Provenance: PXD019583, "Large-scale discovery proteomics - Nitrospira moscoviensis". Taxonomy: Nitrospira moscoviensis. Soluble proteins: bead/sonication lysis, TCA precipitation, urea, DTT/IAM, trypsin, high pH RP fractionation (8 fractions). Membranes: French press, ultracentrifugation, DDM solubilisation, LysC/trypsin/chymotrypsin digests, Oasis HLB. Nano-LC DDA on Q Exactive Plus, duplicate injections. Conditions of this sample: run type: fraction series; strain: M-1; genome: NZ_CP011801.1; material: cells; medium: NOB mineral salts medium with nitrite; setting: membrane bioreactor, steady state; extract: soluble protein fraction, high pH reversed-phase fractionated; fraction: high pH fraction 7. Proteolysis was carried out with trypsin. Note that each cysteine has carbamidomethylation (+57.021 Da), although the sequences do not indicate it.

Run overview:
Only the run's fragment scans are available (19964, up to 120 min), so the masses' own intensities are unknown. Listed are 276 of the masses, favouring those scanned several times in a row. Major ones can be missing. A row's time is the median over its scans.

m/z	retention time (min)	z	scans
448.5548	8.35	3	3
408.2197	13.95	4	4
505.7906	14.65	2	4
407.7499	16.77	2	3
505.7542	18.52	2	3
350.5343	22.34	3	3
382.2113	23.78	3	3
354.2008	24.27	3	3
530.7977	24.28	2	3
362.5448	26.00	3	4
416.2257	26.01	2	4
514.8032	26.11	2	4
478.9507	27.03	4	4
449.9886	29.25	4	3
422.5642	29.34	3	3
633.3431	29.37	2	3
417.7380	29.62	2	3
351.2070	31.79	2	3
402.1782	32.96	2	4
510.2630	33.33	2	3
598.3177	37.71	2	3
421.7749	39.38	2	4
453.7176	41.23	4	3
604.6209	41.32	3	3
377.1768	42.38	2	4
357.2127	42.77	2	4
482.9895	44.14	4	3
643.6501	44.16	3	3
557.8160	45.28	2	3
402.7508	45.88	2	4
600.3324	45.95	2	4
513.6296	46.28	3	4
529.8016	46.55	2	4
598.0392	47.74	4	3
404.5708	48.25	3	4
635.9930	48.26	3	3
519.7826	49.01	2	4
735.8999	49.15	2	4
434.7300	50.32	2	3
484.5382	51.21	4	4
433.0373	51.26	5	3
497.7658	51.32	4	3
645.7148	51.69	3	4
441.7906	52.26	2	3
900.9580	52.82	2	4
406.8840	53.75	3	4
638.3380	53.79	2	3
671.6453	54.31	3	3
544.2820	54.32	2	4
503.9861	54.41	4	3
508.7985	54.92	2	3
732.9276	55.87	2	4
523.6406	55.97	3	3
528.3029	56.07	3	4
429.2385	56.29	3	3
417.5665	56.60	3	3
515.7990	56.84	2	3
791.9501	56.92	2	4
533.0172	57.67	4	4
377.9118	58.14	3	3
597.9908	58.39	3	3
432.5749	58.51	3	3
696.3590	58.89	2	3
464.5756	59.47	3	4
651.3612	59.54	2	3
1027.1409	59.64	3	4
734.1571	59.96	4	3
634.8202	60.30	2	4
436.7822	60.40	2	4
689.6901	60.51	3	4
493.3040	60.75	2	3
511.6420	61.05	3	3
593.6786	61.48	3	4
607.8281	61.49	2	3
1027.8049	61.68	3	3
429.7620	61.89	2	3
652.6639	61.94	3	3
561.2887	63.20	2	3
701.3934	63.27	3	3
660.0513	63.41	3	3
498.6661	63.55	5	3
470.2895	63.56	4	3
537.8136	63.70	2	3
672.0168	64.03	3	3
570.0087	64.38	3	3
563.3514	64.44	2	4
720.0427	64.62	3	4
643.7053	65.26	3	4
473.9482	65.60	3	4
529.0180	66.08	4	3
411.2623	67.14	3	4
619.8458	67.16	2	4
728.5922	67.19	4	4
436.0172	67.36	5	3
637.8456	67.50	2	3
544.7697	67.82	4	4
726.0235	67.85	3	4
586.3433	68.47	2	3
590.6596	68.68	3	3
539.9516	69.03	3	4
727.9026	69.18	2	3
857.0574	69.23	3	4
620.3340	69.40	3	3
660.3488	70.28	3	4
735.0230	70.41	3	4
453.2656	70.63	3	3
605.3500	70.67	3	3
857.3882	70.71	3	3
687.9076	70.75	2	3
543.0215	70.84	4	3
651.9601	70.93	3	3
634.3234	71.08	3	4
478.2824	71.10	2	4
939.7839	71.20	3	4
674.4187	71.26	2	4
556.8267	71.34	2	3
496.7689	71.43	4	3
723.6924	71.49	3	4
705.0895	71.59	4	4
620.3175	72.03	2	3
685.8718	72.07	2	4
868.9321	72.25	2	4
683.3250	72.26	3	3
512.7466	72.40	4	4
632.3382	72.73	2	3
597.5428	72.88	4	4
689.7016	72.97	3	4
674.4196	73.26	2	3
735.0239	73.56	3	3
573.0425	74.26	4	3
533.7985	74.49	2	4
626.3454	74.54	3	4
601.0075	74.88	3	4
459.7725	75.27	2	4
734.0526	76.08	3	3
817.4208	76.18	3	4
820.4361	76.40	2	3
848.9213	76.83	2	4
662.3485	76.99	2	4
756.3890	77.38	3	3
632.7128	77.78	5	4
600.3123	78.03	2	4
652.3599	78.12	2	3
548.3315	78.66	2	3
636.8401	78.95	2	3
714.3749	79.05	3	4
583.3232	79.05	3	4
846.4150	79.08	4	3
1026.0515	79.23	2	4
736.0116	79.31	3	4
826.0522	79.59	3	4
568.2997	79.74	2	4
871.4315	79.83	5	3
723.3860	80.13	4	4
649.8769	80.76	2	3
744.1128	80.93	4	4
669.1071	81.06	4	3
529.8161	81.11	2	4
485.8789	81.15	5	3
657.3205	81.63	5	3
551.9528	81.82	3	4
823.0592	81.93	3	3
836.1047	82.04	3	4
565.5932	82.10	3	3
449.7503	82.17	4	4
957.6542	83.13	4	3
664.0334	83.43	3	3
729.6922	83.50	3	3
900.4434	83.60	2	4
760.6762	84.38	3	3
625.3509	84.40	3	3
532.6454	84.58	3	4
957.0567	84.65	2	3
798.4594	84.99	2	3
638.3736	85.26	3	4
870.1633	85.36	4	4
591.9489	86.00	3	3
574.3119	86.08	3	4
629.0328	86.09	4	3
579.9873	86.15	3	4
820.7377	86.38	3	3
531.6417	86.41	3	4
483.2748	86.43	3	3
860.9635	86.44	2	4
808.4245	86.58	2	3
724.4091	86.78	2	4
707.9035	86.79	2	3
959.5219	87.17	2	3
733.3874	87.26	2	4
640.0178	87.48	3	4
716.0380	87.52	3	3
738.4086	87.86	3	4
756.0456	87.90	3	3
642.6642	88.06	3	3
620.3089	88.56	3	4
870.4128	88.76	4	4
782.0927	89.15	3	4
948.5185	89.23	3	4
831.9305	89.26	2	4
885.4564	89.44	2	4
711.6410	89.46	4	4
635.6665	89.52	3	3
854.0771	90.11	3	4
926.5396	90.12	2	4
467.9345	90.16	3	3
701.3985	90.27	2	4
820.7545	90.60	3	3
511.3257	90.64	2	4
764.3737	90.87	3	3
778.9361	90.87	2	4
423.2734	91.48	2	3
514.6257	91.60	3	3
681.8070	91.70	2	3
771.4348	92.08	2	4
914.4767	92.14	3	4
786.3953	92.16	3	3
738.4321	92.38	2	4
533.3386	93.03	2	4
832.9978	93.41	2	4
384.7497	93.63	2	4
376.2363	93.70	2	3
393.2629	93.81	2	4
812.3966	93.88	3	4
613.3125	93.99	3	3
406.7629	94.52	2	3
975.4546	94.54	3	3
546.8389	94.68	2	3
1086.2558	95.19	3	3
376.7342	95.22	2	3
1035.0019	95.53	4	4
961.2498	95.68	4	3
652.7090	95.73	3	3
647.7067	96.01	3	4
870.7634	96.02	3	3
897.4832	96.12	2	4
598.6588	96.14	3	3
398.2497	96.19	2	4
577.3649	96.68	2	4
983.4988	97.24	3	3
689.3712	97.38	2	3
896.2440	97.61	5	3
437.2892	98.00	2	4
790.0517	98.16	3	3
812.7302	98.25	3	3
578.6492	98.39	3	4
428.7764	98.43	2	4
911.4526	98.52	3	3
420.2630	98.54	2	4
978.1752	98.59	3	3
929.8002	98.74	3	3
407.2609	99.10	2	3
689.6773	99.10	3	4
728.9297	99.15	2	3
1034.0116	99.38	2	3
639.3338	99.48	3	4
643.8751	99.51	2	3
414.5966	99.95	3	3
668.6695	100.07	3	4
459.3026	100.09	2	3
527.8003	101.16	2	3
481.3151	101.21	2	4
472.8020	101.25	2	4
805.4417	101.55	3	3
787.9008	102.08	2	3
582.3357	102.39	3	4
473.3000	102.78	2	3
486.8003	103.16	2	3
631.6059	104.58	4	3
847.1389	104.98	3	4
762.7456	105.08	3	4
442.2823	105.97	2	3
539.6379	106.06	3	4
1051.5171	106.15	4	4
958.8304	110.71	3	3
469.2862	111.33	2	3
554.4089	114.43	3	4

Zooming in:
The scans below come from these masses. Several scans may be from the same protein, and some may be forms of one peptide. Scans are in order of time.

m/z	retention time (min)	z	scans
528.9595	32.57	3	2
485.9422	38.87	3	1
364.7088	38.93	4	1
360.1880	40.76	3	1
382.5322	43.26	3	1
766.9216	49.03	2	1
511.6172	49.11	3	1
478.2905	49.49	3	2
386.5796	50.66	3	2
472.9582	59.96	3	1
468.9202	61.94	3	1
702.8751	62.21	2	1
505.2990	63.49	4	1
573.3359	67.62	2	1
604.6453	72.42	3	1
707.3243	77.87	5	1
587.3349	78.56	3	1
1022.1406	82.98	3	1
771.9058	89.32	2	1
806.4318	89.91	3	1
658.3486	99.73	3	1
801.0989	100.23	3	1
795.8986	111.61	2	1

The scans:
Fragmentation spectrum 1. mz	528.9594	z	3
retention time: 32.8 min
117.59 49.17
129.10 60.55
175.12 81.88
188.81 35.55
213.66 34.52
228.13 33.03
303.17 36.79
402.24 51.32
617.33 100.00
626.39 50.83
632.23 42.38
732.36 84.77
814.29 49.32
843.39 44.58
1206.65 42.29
Peptide call: VKVEVAVQDSQVQR
Match confidence: strong, 90%
From: Nitrogen regulatory protein PII (glnB, A0A0K2G9Q0)
Marked peaks: y5 at 617.33; y6 at 732.36; y1 at 175.12; y3 at 402.24; b6 at 626.39; y7-NH3 at 843.39; y2 at 303.17; int. VQ at 228.13

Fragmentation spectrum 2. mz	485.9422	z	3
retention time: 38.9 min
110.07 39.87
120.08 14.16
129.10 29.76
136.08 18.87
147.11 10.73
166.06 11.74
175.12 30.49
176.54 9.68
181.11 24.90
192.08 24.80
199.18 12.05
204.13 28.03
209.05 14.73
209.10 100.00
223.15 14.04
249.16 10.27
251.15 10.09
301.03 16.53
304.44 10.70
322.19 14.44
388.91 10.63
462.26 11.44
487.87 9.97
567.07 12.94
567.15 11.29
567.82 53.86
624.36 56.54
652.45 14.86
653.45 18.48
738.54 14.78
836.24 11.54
Peptide call: AHLYGLNSVGLRR
Match confidence: strong, 90%
From: Acyl-[acyl-carrier-protein]--UDP-N-acetylglucosamine O-acyltransferase (lpxA, A0A0K2GG54)
Marked peaks: b2 at 209.10; y11^2+ at 624.36; y10^2+ at 567.82; Imm-H at 110.07; y1 at 175.12; a2 at 181.11; Imm-Y at 136.08; b3 at 322.19; int. HL-CO at 223.15; y12^3+ at 462.26; int. HL at 251.15

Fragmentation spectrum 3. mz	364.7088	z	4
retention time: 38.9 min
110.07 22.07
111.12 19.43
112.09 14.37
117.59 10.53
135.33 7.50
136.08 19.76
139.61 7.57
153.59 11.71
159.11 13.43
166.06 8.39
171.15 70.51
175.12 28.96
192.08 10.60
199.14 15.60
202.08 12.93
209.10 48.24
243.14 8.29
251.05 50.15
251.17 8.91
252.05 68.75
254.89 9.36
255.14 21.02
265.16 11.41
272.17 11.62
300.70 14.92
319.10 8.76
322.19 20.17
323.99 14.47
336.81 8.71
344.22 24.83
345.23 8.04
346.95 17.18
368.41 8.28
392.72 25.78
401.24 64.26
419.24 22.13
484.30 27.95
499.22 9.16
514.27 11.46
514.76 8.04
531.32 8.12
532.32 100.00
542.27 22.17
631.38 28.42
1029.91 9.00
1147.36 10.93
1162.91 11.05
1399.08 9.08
The same neutral mass as scan 2, at another charge and at about the same time. The peaks in common include that scan's b2, b3 and y1.
Peptide call: AHLYGLNSVGLRR
Match confidence: very strong, 99%
From: Acyl-[acyl-carrier-protein]--UDP-N-acetylglucosamine O-acyltransferase (lpxA, A0A0K2GG54)
Marked peaks: y7^2+ at 401.24; b2 at 209.10; y1 at 175.12; y4-NH3 at 484.30; y7-NH3^2+ at 392.72; y6^2+ at 344.22; b5 at 542.27; Imm-H at 110.07; b3 at 322.19; Imm-Y at 136.08; y12^4+ at 346.95; y5^2+ at 300.70; Imm-R-NH3 at 112.09; a5 at 514.27; y4^2+ at 251.17

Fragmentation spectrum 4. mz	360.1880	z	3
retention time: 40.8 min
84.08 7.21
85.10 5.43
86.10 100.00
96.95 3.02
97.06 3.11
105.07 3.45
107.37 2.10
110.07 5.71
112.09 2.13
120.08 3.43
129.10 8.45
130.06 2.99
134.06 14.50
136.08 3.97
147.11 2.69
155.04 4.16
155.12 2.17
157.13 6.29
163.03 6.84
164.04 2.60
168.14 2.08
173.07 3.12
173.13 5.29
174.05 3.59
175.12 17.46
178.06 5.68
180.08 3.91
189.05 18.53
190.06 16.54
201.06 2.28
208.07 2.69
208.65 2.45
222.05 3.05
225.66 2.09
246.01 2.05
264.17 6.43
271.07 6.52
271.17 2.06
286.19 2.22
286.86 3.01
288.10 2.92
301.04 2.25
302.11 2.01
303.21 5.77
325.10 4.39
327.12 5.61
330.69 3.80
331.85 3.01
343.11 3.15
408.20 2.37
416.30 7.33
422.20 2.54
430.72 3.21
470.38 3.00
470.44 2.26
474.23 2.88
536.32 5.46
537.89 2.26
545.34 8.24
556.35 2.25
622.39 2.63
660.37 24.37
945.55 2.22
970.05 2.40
Peptide call: EAAFDELKR
Match confidence: very strong, 98%
From: Ribosomal protein uS12 methylthiotransferase RimO (rimO, A0A0K2G721)
Marked peaks: Imm-L/I at 86.10; y5 at 660.37; y1 at 175.12; y4 at 545.34; y3 at 416.30; Imm-K-NH3 at 84.08; y4-H2O^2+ at 264.17; y2 at 303.21; y5^2+ at 330.69; Imm-F at 120.08; y3^2+ at 208.65; y2-NH3 at 286.19; Imm-R-NH3 at 112.09

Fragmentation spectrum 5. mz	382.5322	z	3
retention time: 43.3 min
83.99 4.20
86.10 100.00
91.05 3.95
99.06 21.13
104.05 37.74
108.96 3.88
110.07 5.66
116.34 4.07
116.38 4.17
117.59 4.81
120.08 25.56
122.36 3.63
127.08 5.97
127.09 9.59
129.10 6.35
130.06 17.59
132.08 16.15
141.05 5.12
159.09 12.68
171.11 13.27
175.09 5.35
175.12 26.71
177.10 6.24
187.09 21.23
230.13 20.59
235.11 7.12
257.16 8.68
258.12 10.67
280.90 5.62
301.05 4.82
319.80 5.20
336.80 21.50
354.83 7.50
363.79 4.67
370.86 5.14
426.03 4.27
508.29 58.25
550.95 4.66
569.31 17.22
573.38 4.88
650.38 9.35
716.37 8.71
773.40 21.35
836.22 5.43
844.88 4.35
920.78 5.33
Peptide call: LGAMGFGSLHR
Match confidence: very strong, 98%
From: HyfR-type DNA-binding transcriptional activator (Modular protein) (NITMOv2_0435, A0A0K2G7B6)
Marked peaks: Imm-L/I at 86.10; Imm-M at 104.05; y1 at 175.12; Imm-F at 120.08; y7 at 773.40; y5 at 569.31; b2 at 171.11; y6 at 716.37; Imm-H at 110.07

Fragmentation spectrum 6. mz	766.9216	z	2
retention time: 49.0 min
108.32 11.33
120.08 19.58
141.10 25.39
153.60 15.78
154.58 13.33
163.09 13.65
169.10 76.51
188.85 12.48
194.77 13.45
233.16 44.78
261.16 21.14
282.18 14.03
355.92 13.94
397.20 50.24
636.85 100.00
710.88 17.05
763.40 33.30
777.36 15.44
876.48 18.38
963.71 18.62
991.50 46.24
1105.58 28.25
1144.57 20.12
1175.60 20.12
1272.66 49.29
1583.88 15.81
Peptide call: IFPAIDISQSGTRK
Match confidence: strong, 90%
From: Transcription termination factor Rho (rho, A0A0K2G8R5)
Marked peaks: y12^2+ at 636.85; int. PAID at 397.20; y9 at 991.50; a2 at 233.16; y7 at 763.40; b2 at 261.16; Imm-F at 120.08; y8 at 876.48; int. PAI at 282.18

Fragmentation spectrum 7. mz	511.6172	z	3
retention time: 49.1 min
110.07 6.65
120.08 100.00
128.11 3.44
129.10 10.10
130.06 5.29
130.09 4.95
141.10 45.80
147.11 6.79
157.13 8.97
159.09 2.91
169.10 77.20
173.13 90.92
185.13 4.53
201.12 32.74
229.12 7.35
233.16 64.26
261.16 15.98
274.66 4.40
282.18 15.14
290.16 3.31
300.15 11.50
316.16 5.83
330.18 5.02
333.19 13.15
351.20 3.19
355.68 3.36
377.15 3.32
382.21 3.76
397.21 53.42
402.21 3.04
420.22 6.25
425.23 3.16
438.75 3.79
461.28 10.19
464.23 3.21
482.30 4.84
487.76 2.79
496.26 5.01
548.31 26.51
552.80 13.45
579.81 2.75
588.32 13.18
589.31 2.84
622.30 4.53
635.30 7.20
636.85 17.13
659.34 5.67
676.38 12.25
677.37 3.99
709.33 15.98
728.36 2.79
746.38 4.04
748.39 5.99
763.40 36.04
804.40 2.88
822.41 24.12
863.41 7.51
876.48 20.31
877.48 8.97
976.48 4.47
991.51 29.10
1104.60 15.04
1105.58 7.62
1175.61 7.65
The same neutral mass as scan 6, in a different charge state and at about the same time. The peaks in common include scan 6's b2, y7, y8, y9 and y12^2+.
Peptide call: IFPAIDISQSGTRK
Match confidence: very strong, 99%
From: Transcription termination factor Rho (rho, A0A0K2G8R5)
Marked peaks: Imm-F at 120.08; int. PA at 169.10; a2 at 233.16; int. PAID at 397.21; int. PA-CO at 141.10; y7 at 763.40; y9 at 991.51; y5 at 548.31; y8 at 876.48; y12^2+ at 636.85; b2 at 261.16; int. PAI at 282.18; y10 at 1104.60; y10^2+ at 552.80; y11^2+ at 588.32; int. AID at 300.15; y4 at 461.28; y1-H2O at 129.10; int. AI-CO at 157.13; int. ID at 229.12; y1 at 147.11; int. FPA at 316.16; y6-NH3 at 659.34; y6-NH3^2+ at 330.18; y9^2+ at 496.26; y1-NH3 at 130.09; int. AI at 185.13; y5^2+ at 274.66; y7-NH3 at 746.38; y8^2+ at 438.75; y7^2+ at 382.21; int. SGTR at 402.21
Apparently also in the isolation window: TVLSGTMWK, charge 2, m/z 511.77; its peaks: b2 at 201.12; y2 at 333.19; y3 at 464.23; y5 at 622.30; y6 at 709.33; y7 at 822.41

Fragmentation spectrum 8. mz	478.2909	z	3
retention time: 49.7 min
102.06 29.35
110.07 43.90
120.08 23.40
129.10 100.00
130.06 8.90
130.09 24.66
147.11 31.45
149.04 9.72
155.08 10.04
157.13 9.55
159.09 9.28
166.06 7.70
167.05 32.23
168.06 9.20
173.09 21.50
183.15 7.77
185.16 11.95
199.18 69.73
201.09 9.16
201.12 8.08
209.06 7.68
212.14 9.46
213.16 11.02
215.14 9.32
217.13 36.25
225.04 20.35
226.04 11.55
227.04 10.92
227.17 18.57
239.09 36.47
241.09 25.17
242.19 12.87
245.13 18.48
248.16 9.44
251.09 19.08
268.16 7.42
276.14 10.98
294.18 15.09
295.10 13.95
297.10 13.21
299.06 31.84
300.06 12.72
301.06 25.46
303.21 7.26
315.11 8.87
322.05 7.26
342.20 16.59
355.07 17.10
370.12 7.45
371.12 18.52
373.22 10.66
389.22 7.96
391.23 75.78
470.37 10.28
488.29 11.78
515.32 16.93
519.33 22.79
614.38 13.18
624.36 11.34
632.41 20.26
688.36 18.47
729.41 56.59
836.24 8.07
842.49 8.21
Peptide call: M(ox)KLVEAIIKPFK
Match confidence: very strong, 99%
From: Nitrogen regulatory protein PII (glnB, A0A0K2G9Q0)
Marked peaks: y1-H2O at 129.10; y3 at 391.23; y1 at 147.11; Imm-E at 102.06; y1-NH3 at 130.09; Imm-F at 120.08; y4 at 519.33; y5 at 632.41; b6 at 688.36; int. LVE at 342.20; y2 at 294.18; b4 at 488.29; b2 at 276.14; y3-H2O at 373.22; b2-CH4SO at 212.14; b3 at 389.22

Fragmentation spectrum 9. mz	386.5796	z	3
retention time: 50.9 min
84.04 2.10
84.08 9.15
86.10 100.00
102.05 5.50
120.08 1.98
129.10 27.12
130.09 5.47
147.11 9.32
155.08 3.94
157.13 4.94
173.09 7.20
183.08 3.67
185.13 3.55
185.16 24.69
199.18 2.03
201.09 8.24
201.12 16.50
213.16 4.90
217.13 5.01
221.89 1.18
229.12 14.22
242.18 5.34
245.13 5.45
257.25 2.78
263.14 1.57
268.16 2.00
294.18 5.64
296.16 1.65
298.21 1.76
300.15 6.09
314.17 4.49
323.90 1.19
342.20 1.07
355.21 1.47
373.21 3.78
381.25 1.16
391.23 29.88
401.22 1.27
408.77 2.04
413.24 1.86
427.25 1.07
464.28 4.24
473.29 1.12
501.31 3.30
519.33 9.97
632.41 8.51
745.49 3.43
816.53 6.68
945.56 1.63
Against scan 8, the neutral mass is about 275.13 Da lighter. Shared peaks include that scan's y1, y2, y3, y4 and y5. Moved by the same mass: that scan's b4 to 213.16 (b2 here), b6 to 413.24 (b4 here).
Peptide call: LVEAIIKPFK
Match confidence: very strong, 99%
From: Nitrogen regulatory protein PII (glnB, A0A0K2G9Q0)
Marked peaks: Imm-L/I at 86.10; y3 at 391.23; y1-H2O at 129.10; a2 at 185.16; int. VE-CO at 201.12; int. VE at 229.12; y4 at 519.33; y1 at 147.11; Imm-K-NH3 at 84.08; y5 at 632.41; int. EA at 201.09; int. EA-CO at 173.09; y7 at 816.53; int. VEA at 300.15; y2 at 294.18; Imm-E at 102.05; y1-NH3 at 130.09; int. PF at 245.13; int. IK at 242.18; int. PF-CO at 217.13; int. AI-CO at 157.13; b2 at 213.16; int. EAI at 314.17; y8-H2O^2+ at 464.28; int. EA-H2O at 183.08; int. AI at 185.13; y6 at 745.49; y4-H2O at 501.31; Imm-E-H2O at 84.04; y7^2+ at 408.77; Imm-F at 120.08; b4 at 413.24; int. AII at 298.21; int. EAI-H2O at 296.16; y8 at 945.56; y8^2+ at 473.29; b3 at 342.20; int. EAII at 427.25

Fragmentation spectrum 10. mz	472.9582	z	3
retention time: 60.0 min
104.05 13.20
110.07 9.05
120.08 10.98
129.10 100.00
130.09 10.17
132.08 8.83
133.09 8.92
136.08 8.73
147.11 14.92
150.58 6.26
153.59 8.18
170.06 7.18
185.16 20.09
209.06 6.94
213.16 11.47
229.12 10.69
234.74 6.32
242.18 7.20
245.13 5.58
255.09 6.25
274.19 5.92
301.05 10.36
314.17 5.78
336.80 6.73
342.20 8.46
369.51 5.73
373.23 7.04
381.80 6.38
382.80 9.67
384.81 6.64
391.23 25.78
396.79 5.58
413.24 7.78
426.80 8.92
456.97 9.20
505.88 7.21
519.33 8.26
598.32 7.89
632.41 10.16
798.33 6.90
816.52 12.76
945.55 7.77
Compared with scan 8, this peptide measures about 16.00 Da lighter. Shared peaks include scan 8's y1, y3, y4 and y5. Moved by the same mass: that scan's b3 to 373.23.
Peptide call: MKLVEAIIKPFK
Match confidence: very strong, 99%
From: Nitrogen regulatory protein PII (glnB, A0A0K2G9Q0)
Marked peaks: y1-H2O at 129.10; y3 at 391.23; y1 at 147.11; Imm-M at 104.05; y7 at 816.52; Imm-F at 120.08; y1-NH3 at 130.09; y5 at 632.41; int. LVE at 342.20; y4 at 519.33; int. LVEA at 413.24; b3 at 373.23

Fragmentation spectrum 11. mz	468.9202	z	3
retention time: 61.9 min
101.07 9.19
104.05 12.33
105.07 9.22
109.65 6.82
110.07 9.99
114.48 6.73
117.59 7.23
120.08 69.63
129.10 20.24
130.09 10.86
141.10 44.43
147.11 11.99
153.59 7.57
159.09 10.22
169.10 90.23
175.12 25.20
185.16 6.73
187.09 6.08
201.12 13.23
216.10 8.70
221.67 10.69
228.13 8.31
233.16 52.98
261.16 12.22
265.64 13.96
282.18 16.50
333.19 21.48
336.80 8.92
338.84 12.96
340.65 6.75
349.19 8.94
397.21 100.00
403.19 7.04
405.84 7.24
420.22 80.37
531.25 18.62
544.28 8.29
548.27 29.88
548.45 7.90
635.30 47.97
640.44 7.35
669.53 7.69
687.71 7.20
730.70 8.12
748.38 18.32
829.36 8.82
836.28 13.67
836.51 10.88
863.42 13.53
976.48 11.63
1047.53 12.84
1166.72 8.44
Relative to scan 6, the neutral mass is about 128.09 Da lighter. Recurring here: scan 6's b2. Moved by the same mass: scan 6's y7 to 635.30 (y6 here), y8 to 748.38 (y7 here), y9 to 863.42 (y8 here).
Peptide call: IFPAIDISQSGTR
Match confidence: very strong, 99%
From: Transcription termination factor Rho (rho, A0A0K2G8R5)
Marked peaks: int. PAID at 397.21; int. PA at 169.10; y4 at 420.22; Imm-F at 120.08; a2 at 233.16; y6 at 635.30; int. PA-CO at 141.10; y5 at 548.27; y1 at 175.12; y3 at 333.19; y5-NH3 at 531.25; y7 at 748.38; int. PAI at 282.18; y5-H2O^2+ at 265.64; y8 at 863.42; int. IS at 201.12; y10 at 1047.53; b2 at 261.16; Imm-Q at 101.07; int. SQ at 216.10; y4-NH3 at 403.19

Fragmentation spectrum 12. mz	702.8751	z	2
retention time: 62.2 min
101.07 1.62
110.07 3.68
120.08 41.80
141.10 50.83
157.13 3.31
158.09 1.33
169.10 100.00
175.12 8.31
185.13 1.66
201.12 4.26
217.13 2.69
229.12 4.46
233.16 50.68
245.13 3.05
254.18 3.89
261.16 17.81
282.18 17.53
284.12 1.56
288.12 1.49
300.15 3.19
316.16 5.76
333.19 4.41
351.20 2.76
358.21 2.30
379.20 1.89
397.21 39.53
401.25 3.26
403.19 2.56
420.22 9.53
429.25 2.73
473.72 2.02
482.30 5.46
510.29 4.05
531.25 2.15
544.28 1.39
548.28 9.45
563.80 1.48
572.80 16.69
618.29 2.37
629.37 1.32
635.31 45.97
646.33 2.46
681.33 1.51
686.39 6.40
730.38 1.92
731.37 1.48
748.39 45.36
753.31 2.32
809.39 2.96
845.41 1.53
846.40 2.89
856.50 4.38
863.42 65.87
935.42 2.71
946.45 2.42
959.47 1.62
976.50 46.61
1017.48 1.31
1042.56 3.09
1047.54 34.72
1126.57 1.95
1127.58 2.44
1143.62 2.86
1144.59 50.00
The same neutral mass as scan 11, in a different charge state and at about the same time. Shared peaks include that scan's y1, y3, y4, y5, y6, y7, y8 and y10.
Peptide call: IFPAIDISQSGTR
Match confidence: very strong, 99%
From: Transcription termination factor Rho (rho, A0A0K2G8R5)
Marked peaks: int. PA at 169.10; y8 at 863.42; int. PA-CO at 141.10; a2 at 233.16; y11 at 1144.59; y9 at 976.50; y6 at 635.31; y7 at 748.39; Imm-F at 120.08; int. PAID at 397.21; y10 at 1047.54; b2 at 261.16; int. PAI at 282.18; y11^2+ at 572.80; y4 at 420.22; y5 at 548.28; y1 at 175.12; y3-NH3 at 316.16; int. ID at 229.12; y3 at 333.19; int. IS at 201.12; int. PAIDI at 510.29; int. AI-CO at 157.13; a4 at 401.25; int. AID at 300.15; int. FP at 245.13; b4 at 429.25; int. FP-CO at 217.13; y4-NH3 at 403.19; y12^2+ at 646.33; y11-H2O isotope at 1127.58; b3 at 358.21; y5-NH3 at 531.25; y11-H2O at 1126.57; y7-H2O at 730.38; int. AI at 185.13; Imm-Q at 101.07; y9-NH3 at 959.47; y8-H2O at 845.41; y7-NH3 at 731.37; y11-H2O^2+ at 563.80; y1-NH3 at 158.09
Apparently also in the isolation window: TLNHGDDISLQVVEATTAHQQYGTGR, charge 4, m/z 703.59; its peaks: y6 at 681.33; b7 at 753.31; y7 at 809.39; y8 at 946.45; y9 at 1017.48

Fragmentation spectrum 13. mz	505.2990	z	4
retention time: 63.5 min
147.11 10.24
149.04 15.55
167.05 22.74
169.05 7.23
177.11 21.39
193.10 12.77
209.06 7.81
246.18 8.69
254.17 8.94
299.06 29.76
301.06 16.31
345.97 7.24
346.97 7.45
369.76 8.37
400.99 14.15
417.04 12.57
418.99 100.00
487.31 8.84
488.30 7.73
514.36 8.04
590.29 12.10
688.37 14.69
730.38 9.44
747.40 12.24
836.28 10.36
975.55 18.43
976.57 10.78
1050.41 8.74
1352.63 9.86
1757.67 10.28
Peptide call: M(ox)KLVEAIIKPFKLDEVK as its M+1 isotope
Match confidence: strong, 85%
Alternatives: other, very weak, 15%
From: Nitrogen regulatory protein PII (glnB, A0A0K2G9Q0)
Marked peaks: y8 at 975.55; b6 at 688.37; y1 at 147.11; y2 at 246.18; b4 at 488.30

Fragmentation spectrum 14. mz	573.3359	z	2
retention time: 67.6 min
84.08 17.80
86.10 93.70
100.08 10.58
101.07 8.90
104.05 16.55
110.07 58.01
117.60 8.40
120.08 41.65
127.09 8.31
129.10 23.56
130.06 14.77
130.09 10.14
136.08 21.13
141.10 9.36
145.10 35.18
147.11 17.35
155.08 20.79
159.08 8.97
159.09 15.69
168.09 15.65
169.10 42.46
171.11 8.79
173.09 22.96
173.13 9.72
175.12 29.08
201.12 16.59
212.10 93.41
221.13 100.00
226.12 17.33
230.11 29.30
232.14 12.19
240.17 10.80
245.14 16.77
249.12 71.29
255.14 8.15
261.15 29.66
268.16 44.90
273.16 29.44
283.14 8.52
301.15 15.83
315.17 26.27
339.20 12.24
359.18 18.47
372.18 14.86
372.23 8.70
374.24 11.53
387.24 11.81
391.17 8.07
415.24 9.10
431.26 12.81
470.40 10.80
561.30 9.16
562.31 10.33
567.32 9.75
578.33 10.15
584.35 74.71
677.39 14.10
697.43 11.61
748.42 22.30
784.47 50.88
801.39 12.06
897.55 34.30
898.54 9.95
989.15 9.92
Peptide call: TFISLPAGIAR
Match confidence: very strong, 99%
From: VTT domain-containing protein (NITMOv2_4460, A0A0K2GIY3)
Marked peaks: a2 at 221.13; Imm-L/I at 86.10; y6 at 584.35; b2 at 249.12; y8 at 784.47; Imm-F at 120.08; y9 at 897.55; y1 at 175.12; int. PAG at 226.12; int. LPAG at 339.20; y7 at 697.43; y6-NH3 at 567.32

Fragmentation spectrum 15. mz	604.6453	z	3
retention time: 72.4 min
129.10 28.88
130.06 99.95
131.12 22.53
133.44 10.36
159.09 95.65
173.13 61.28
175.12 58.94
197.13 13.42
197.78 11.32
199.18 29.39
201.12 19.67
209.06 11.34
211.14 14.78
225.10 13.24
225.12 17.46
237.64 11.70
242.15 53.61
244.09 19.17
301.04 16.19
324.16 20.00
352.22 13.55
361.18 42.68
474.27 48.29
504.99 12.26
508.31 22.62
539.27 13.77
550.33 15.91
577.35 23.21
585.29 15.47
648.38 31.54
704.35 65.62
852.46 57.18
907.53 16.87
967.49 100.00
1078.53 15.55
Peptide call: LLSHVSIDGWTELGER
Match confidence: strong, 90%
From: Acyl-[acyl-carrier-protein]--UDP-N-acetylglucosamine O-acyltransferase (lpxA, A0A0K2GG54)
Marked peaks: Imm-W at 159.09; y6 at 704.35; y1 at 175.12; y4 at 474.27; y3 at 361.18; a2 at 199.18; int. SHV at 324.16; b5 at 550.33; y4^2+ at 237.64

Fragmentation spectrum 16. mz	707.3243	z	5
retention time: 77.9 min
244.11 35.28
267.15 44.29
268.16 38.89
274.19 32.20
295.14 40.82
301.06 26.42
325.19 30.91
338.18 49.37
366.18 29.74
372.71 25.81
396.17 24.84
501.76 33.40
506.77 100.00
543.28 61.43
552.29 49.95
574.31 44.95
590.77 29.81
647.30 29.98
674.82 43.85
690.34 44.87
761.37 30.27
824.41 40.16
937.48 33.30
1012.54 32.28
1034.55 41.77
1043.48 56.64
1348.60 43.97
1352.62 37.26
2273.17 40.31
Peptide call: LHSSHAQLGATFEEATGWEMPAHYGDVAAEYR as its M+1 isotope
Match confidence: strong, 90%
From: Putative Aminomethyltransferase, glycine cleavage system T protein (NITMOv2_0944, A0A0K2G8U3)
Marked peaks: b11-H2O^2+ at 543.28; y9 at 1043.48; b11^2+ at 552.29; b3 at 338.18; b13^2+ at 690.34; y12 at 1348.60; y12^2+ at 674.82; b10^2+ at 501.76; b7 at 761.37; y10^2+ at 590.77

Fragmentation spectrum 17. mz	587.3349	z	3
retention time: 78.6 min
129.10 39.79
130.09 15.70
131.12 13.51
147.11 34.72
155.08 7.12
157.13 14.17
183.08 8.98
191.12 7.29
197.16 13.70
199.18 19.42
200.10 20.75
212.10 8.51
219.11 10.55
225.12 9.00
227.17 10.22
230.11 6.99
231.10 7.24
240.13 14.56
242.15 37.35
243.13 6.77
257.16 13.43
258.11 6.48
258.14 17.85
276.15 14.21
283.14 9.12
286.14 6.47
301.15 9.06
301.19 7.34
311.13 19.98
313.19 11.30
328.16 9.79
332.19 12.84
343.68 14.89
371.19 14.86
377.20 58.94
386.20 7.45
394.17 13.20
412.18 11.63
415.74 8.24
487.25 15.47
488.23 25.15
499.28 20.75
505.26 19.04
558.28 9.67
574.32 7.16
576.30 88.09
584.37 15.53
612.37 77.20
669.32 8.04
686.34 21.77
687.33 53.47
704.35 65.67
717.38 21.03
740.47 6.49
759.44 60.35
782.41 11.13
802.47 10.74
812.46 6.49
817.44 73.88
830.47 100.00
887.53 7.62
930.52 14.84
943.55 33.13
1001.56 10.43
Peptide call: KQELIFAILQAQTEK
Match confidence: very strong, 99%
From: Transcription termination factor Rho (rho, A0A0K2G8R5)
Marked peaks: b7 at 830.47; y5 at 576.30; b5 at 612.37; y7 at 817.44; y6 at 704.35; b6 at 759.44; y3 at 377.20; y6-NH3 at 687.33; y1-H2O at 129.10; int. LQ at 242.15; y1 at 147.11; b8 at 943.55; y4-NH3 at 488.23; y6-H2O at 686.34; int. QA at 200.10; b4 at 499.28; int. LI-CO at 199.18; y4 at 505.26; y2-H2O at 258.14; y1-NH3 at 130.09; a5 at 584.37; y4-H2O at 487.25; y6-H2O^2+ at 343.68; int. QEL at 371.19; y8 at 930.52; b2-NH3 at 240.13; y2 at 276.15; b2 at 257.16; int. IFA at 332.19; int. LQA at 313.19; a7 at 802.47; int. FA at 219.11; y9 at 1001.56; int. LI at 227.17; int. QAQ at 328.16; y5-H2O at 558.28; int. AQT-H2O at 283.14; int. AQT at 301.15; int. EL-H2O at 225.12; int. QT-H2O at 212.10; b7^2+ at 415.74; b3 at 386.20; int. FA-CO at 191.12; int. TE at 231.10; int. QT at 230.11; int. EL at 243.13; b7-H2O at 812.46; int. QE at 258.11

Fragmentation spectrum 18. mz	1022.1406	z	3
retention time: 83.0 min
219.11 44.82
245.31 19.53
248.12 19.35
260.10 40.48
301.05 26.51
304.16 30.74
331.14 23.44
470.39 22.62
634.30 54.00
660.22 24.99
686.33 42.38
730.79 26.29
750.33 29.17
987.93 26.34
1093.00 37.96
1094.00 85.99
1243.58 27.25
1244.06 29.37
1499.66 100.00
Peptide call: no peptide assigned

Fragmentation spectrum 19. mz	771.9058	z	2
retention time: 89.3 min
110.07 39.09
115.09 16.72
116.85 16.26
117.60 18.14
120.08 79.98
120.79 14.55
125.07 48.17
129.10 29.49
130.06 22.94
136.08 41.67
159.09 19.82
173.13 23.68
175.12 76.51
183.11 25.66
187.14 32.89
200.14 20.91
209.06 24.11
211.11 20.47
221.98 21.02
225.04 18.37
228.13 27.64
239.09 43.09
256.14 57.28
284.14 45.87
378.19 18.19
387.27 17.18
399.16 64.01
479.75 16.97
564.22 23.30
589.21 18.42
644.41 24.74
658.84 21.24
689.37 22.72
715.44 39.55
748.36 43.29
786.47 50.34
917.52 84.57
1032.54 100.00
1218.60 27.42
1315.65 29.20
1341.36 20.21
Peptide call: LNPWDMAAGTVLVR
Match confidence: very strong, 99%
From: Inositol-1-monophosphatase (NITMOv2_0041, A0A0K2G6C9)
Marked peaks: y10 at 1032.54; y9 at 917.52; y1 at 175.12; int. PWD at 399.16; y7 at 715.44; b2 at 228.13; y6 at 644.41; b2-NH3 at 211.11; Imm-W at 159.09; y3 at 387.27

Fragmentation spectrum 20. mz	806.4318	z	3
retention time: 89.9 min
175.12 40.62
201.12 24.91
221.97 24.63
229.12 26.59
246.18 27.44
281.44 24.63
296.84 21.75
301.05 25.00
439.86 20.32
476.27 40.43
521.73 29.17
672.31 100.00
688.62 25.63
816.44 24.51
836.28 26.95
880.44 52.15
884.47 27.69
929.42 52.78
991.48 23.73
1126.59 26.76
Peptide call: LDEVKDALLEIGIQGM(ox)TVTEVK
Match confidence: strong, 90%
From: Nitrogen regulatory protein PII (glnB, A0A0K2G9Q0)
Marked peaks: y8 at 880.44; y4 at 476.27; b8 at 884.47; y2 at 246.18; b10 at 1126.59; b2 at 229.12; a2 at 201.12; y9-NH3 at 991.48

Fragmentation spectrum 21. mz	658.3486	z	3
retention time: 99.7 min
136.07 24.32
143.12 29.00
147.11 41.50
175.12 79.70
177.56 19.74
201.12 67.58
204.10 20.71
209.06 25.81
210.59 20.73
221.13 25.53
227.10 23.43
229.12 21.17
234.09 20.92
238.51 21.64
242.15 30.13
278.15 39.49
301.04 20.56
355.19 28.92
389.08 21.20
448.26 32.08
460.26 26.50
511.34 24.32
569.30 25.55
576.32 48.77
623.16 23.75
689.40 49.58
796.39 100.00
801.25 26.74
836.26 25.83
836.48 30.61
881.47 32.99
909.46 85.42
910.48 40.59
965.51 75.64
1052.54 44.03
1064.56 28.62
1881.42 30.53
Peptide call: KPEPESAGLVEFLQAVMK
Match confidence: very strong, 99%
From: Ribonuclease D (rnd, A0A0K2GC38)
Marked peaks: b8 at 796.39; b9 at 909.46; y8 at 965.51; int. VE-CO at 201.12; y6 at 689.40; y5 at 576.32; y1 at 147.11; y2 at 278.15; a9 at 881.47; y4 at 448.26; y7 at 836.48; int. LQ at 242.15; b3 at 355.19; y9 at 1064.56; b11^2+ at 569.30; int. PE at 227.10; int. VE at 229.12

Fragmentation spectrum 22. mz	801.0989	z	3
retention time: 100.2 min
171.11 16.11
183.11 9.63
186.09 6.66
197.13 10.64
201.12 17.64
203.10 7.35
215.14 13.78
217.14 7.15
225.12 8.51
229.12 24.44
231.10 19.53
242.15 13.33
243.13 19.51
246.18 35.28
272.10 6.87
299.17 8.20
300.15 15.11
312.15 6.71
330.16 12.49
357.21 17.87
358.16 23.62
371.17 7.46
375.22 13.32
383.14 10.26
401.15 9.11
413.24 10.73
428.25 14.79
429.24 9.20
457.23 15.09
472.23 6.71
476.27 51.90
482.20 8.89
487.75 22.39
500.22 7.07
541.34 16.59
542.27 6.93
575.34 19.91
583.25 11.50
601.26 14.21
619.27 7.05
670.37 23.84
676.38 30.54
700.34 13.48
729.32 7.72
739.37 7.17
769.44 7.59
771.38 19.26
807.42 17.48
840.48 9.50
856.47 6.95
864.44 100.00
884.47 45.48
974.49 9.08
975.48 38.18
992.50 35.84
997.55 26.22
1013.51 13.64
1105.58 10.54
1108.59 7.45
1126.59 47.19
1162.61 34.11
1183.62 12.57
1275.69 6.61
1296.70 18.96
Relative to scan 20, this peptide measures about 16.00 Da lighter. Recurring here: scan 20's b2, b8, b10, y2 and y4. Shifted by that mass: scan 20's y8 to 864.44.
Peptide call: LDEVKDALLEIGIQGMTVTEVK
Match confidence: very strong, 99%
From: Nitrogen regulatory protein PII (glnB, A0A0K2G9Q0)
Marked peaks: y8 at 864.44; y4 at 476.27; b10 at 1126.59; b8 at 884.47; y9-NH3 at 975.48; y9 at 992.50; y2 at 246.18; y11 at 1162.61; y6 at 676.38; b9 at 997.55; b2 at 229.12; b3 at 358.16; y9-H2O^2+ at 487.75; y5 at 575.34; int. TE at 231.10; int. LE at 243.13; b7 at 771.38; b12 at 1296.70; y3-H2O at 357.21; a2 at 201.12; y7 at 807.42; int. IG at 171.11; int. DAL at 300.15; b4 at 457.23; int. KDAL at 428.25; int. LE-CO at 215.14; b6 at 700.34; int. IQ at 242.15; y3 at 375.22; a3 at 330.16; y10 at 1105.58; y9-H2O at 974.49; int. LE-H2O at 225.12; int. GIQ at 299.17; b10-H2O at 1108.59; int. TE-CO at 203.10; a8 at 856.47; int. QG at 186.09; y12 at 1275.69

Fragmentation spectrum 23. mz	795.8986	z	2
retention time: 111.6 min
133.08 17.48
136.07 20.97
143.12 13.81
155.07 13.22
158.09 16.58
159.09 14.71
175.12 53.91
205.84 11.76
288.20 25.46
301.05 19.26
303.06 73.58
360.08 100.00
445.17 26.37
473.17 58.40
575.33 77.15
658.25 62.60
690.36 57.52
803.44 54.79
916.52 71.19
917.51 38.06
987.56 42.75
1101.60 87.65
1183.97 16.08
Peptide call: no confident match

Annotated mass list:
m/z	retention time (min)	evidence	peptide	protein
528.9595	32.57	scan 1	VKVEVAVQDSQVQR	glnB
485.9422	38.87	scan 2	AHLYGLNSVGLRR	lpxA
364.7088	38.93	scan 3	AHLYGLNSVGLRR	lpxA
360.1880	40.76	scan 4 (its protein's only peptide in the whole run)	EAAFDELKR	rimO (rests on one peptide)
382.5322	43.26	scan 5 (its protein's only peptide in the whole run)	LGAMGFGSLHR	HyfR-type DNA-binding transcriptional activator (Modular protein) (A0A0K2G7B6) (rests on one peptide)
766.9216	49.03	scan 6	IFPAIDISQSGTRK	rho
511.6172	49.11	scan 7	IFPAIDISQSGTRK	rho
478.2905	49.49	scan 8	M(ox)KLVEAIIKPFK	glnB
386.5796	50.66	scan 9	LVEAIIKPFK	glnB
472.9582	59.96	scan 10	MKLVEAIIKPFK	glnB
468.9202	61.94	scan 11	IFPAIDISQSGTR	rho
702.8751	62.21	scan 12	IFPAIDISQSGTR	rho
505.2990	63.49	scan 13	M(ox)KLVEAIIKPFKLDEVK as its M+1 isotope	glnB
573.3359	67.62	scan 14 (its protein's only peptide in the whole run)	TFISLPAGIAR	VTT domain-containing protein (A0A0K2GIY3) (rests on one peptide)
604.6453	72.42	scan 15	LLSHVSIDGWTELGER	lpxA
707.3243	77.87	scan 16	LHSSHAQLGATFEEATGWEMPAHYGDVAAEYR as its M+1 isotope	Putative Aminomethyltransferase, glycine cleavage system T protein (A0A0K2G8U3)
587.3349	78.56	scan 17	KQELIFAILQAQTEK	rho
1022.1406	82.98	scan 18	no label	-
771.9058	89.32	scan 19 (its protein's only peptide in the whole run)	LNPWDMAAGTVLVR	Inositol-1-monophosphatase (A0A0K2G6C9) (rests on one peptide)
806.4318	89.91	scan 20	LDEVKDALLEIGIQGM(ox)TVTEVK	glnB
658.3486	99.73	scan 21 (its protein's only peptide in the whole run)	KPEPESAGLVEFLQAVMK	rnd (rests on one peptide)
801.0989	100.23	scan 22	LDEVKDALLEIGIQGMTVTEVK	glnB
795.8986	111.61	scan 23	no label	-

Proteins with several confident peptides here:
- Scans 1, 8, 9, 10, 13, 20 and 22: 5 peptides of Nitrogen regulatory protein PII (glnB, A0A0K2G9Q0). These scans cover residues 1-34 and 59-72 of its 112 residues.
- Scans 2, 3 and 15: 2 peptides of Acyl-[acyl-carrier-protein]--UDP-N-acetylglucosamine O-acyltransferase (lpxA, A0A0K2GG54). These scans cover residues 39-54 and 188-200 of its 270 residues.
- Scans 6, 7, 11, 12 and 17: 3 peptides of Transcription termination factor Rho (rho, A0A0K2G8R5). These scans cover residues 39-53 and 359-372 of its 423 residues.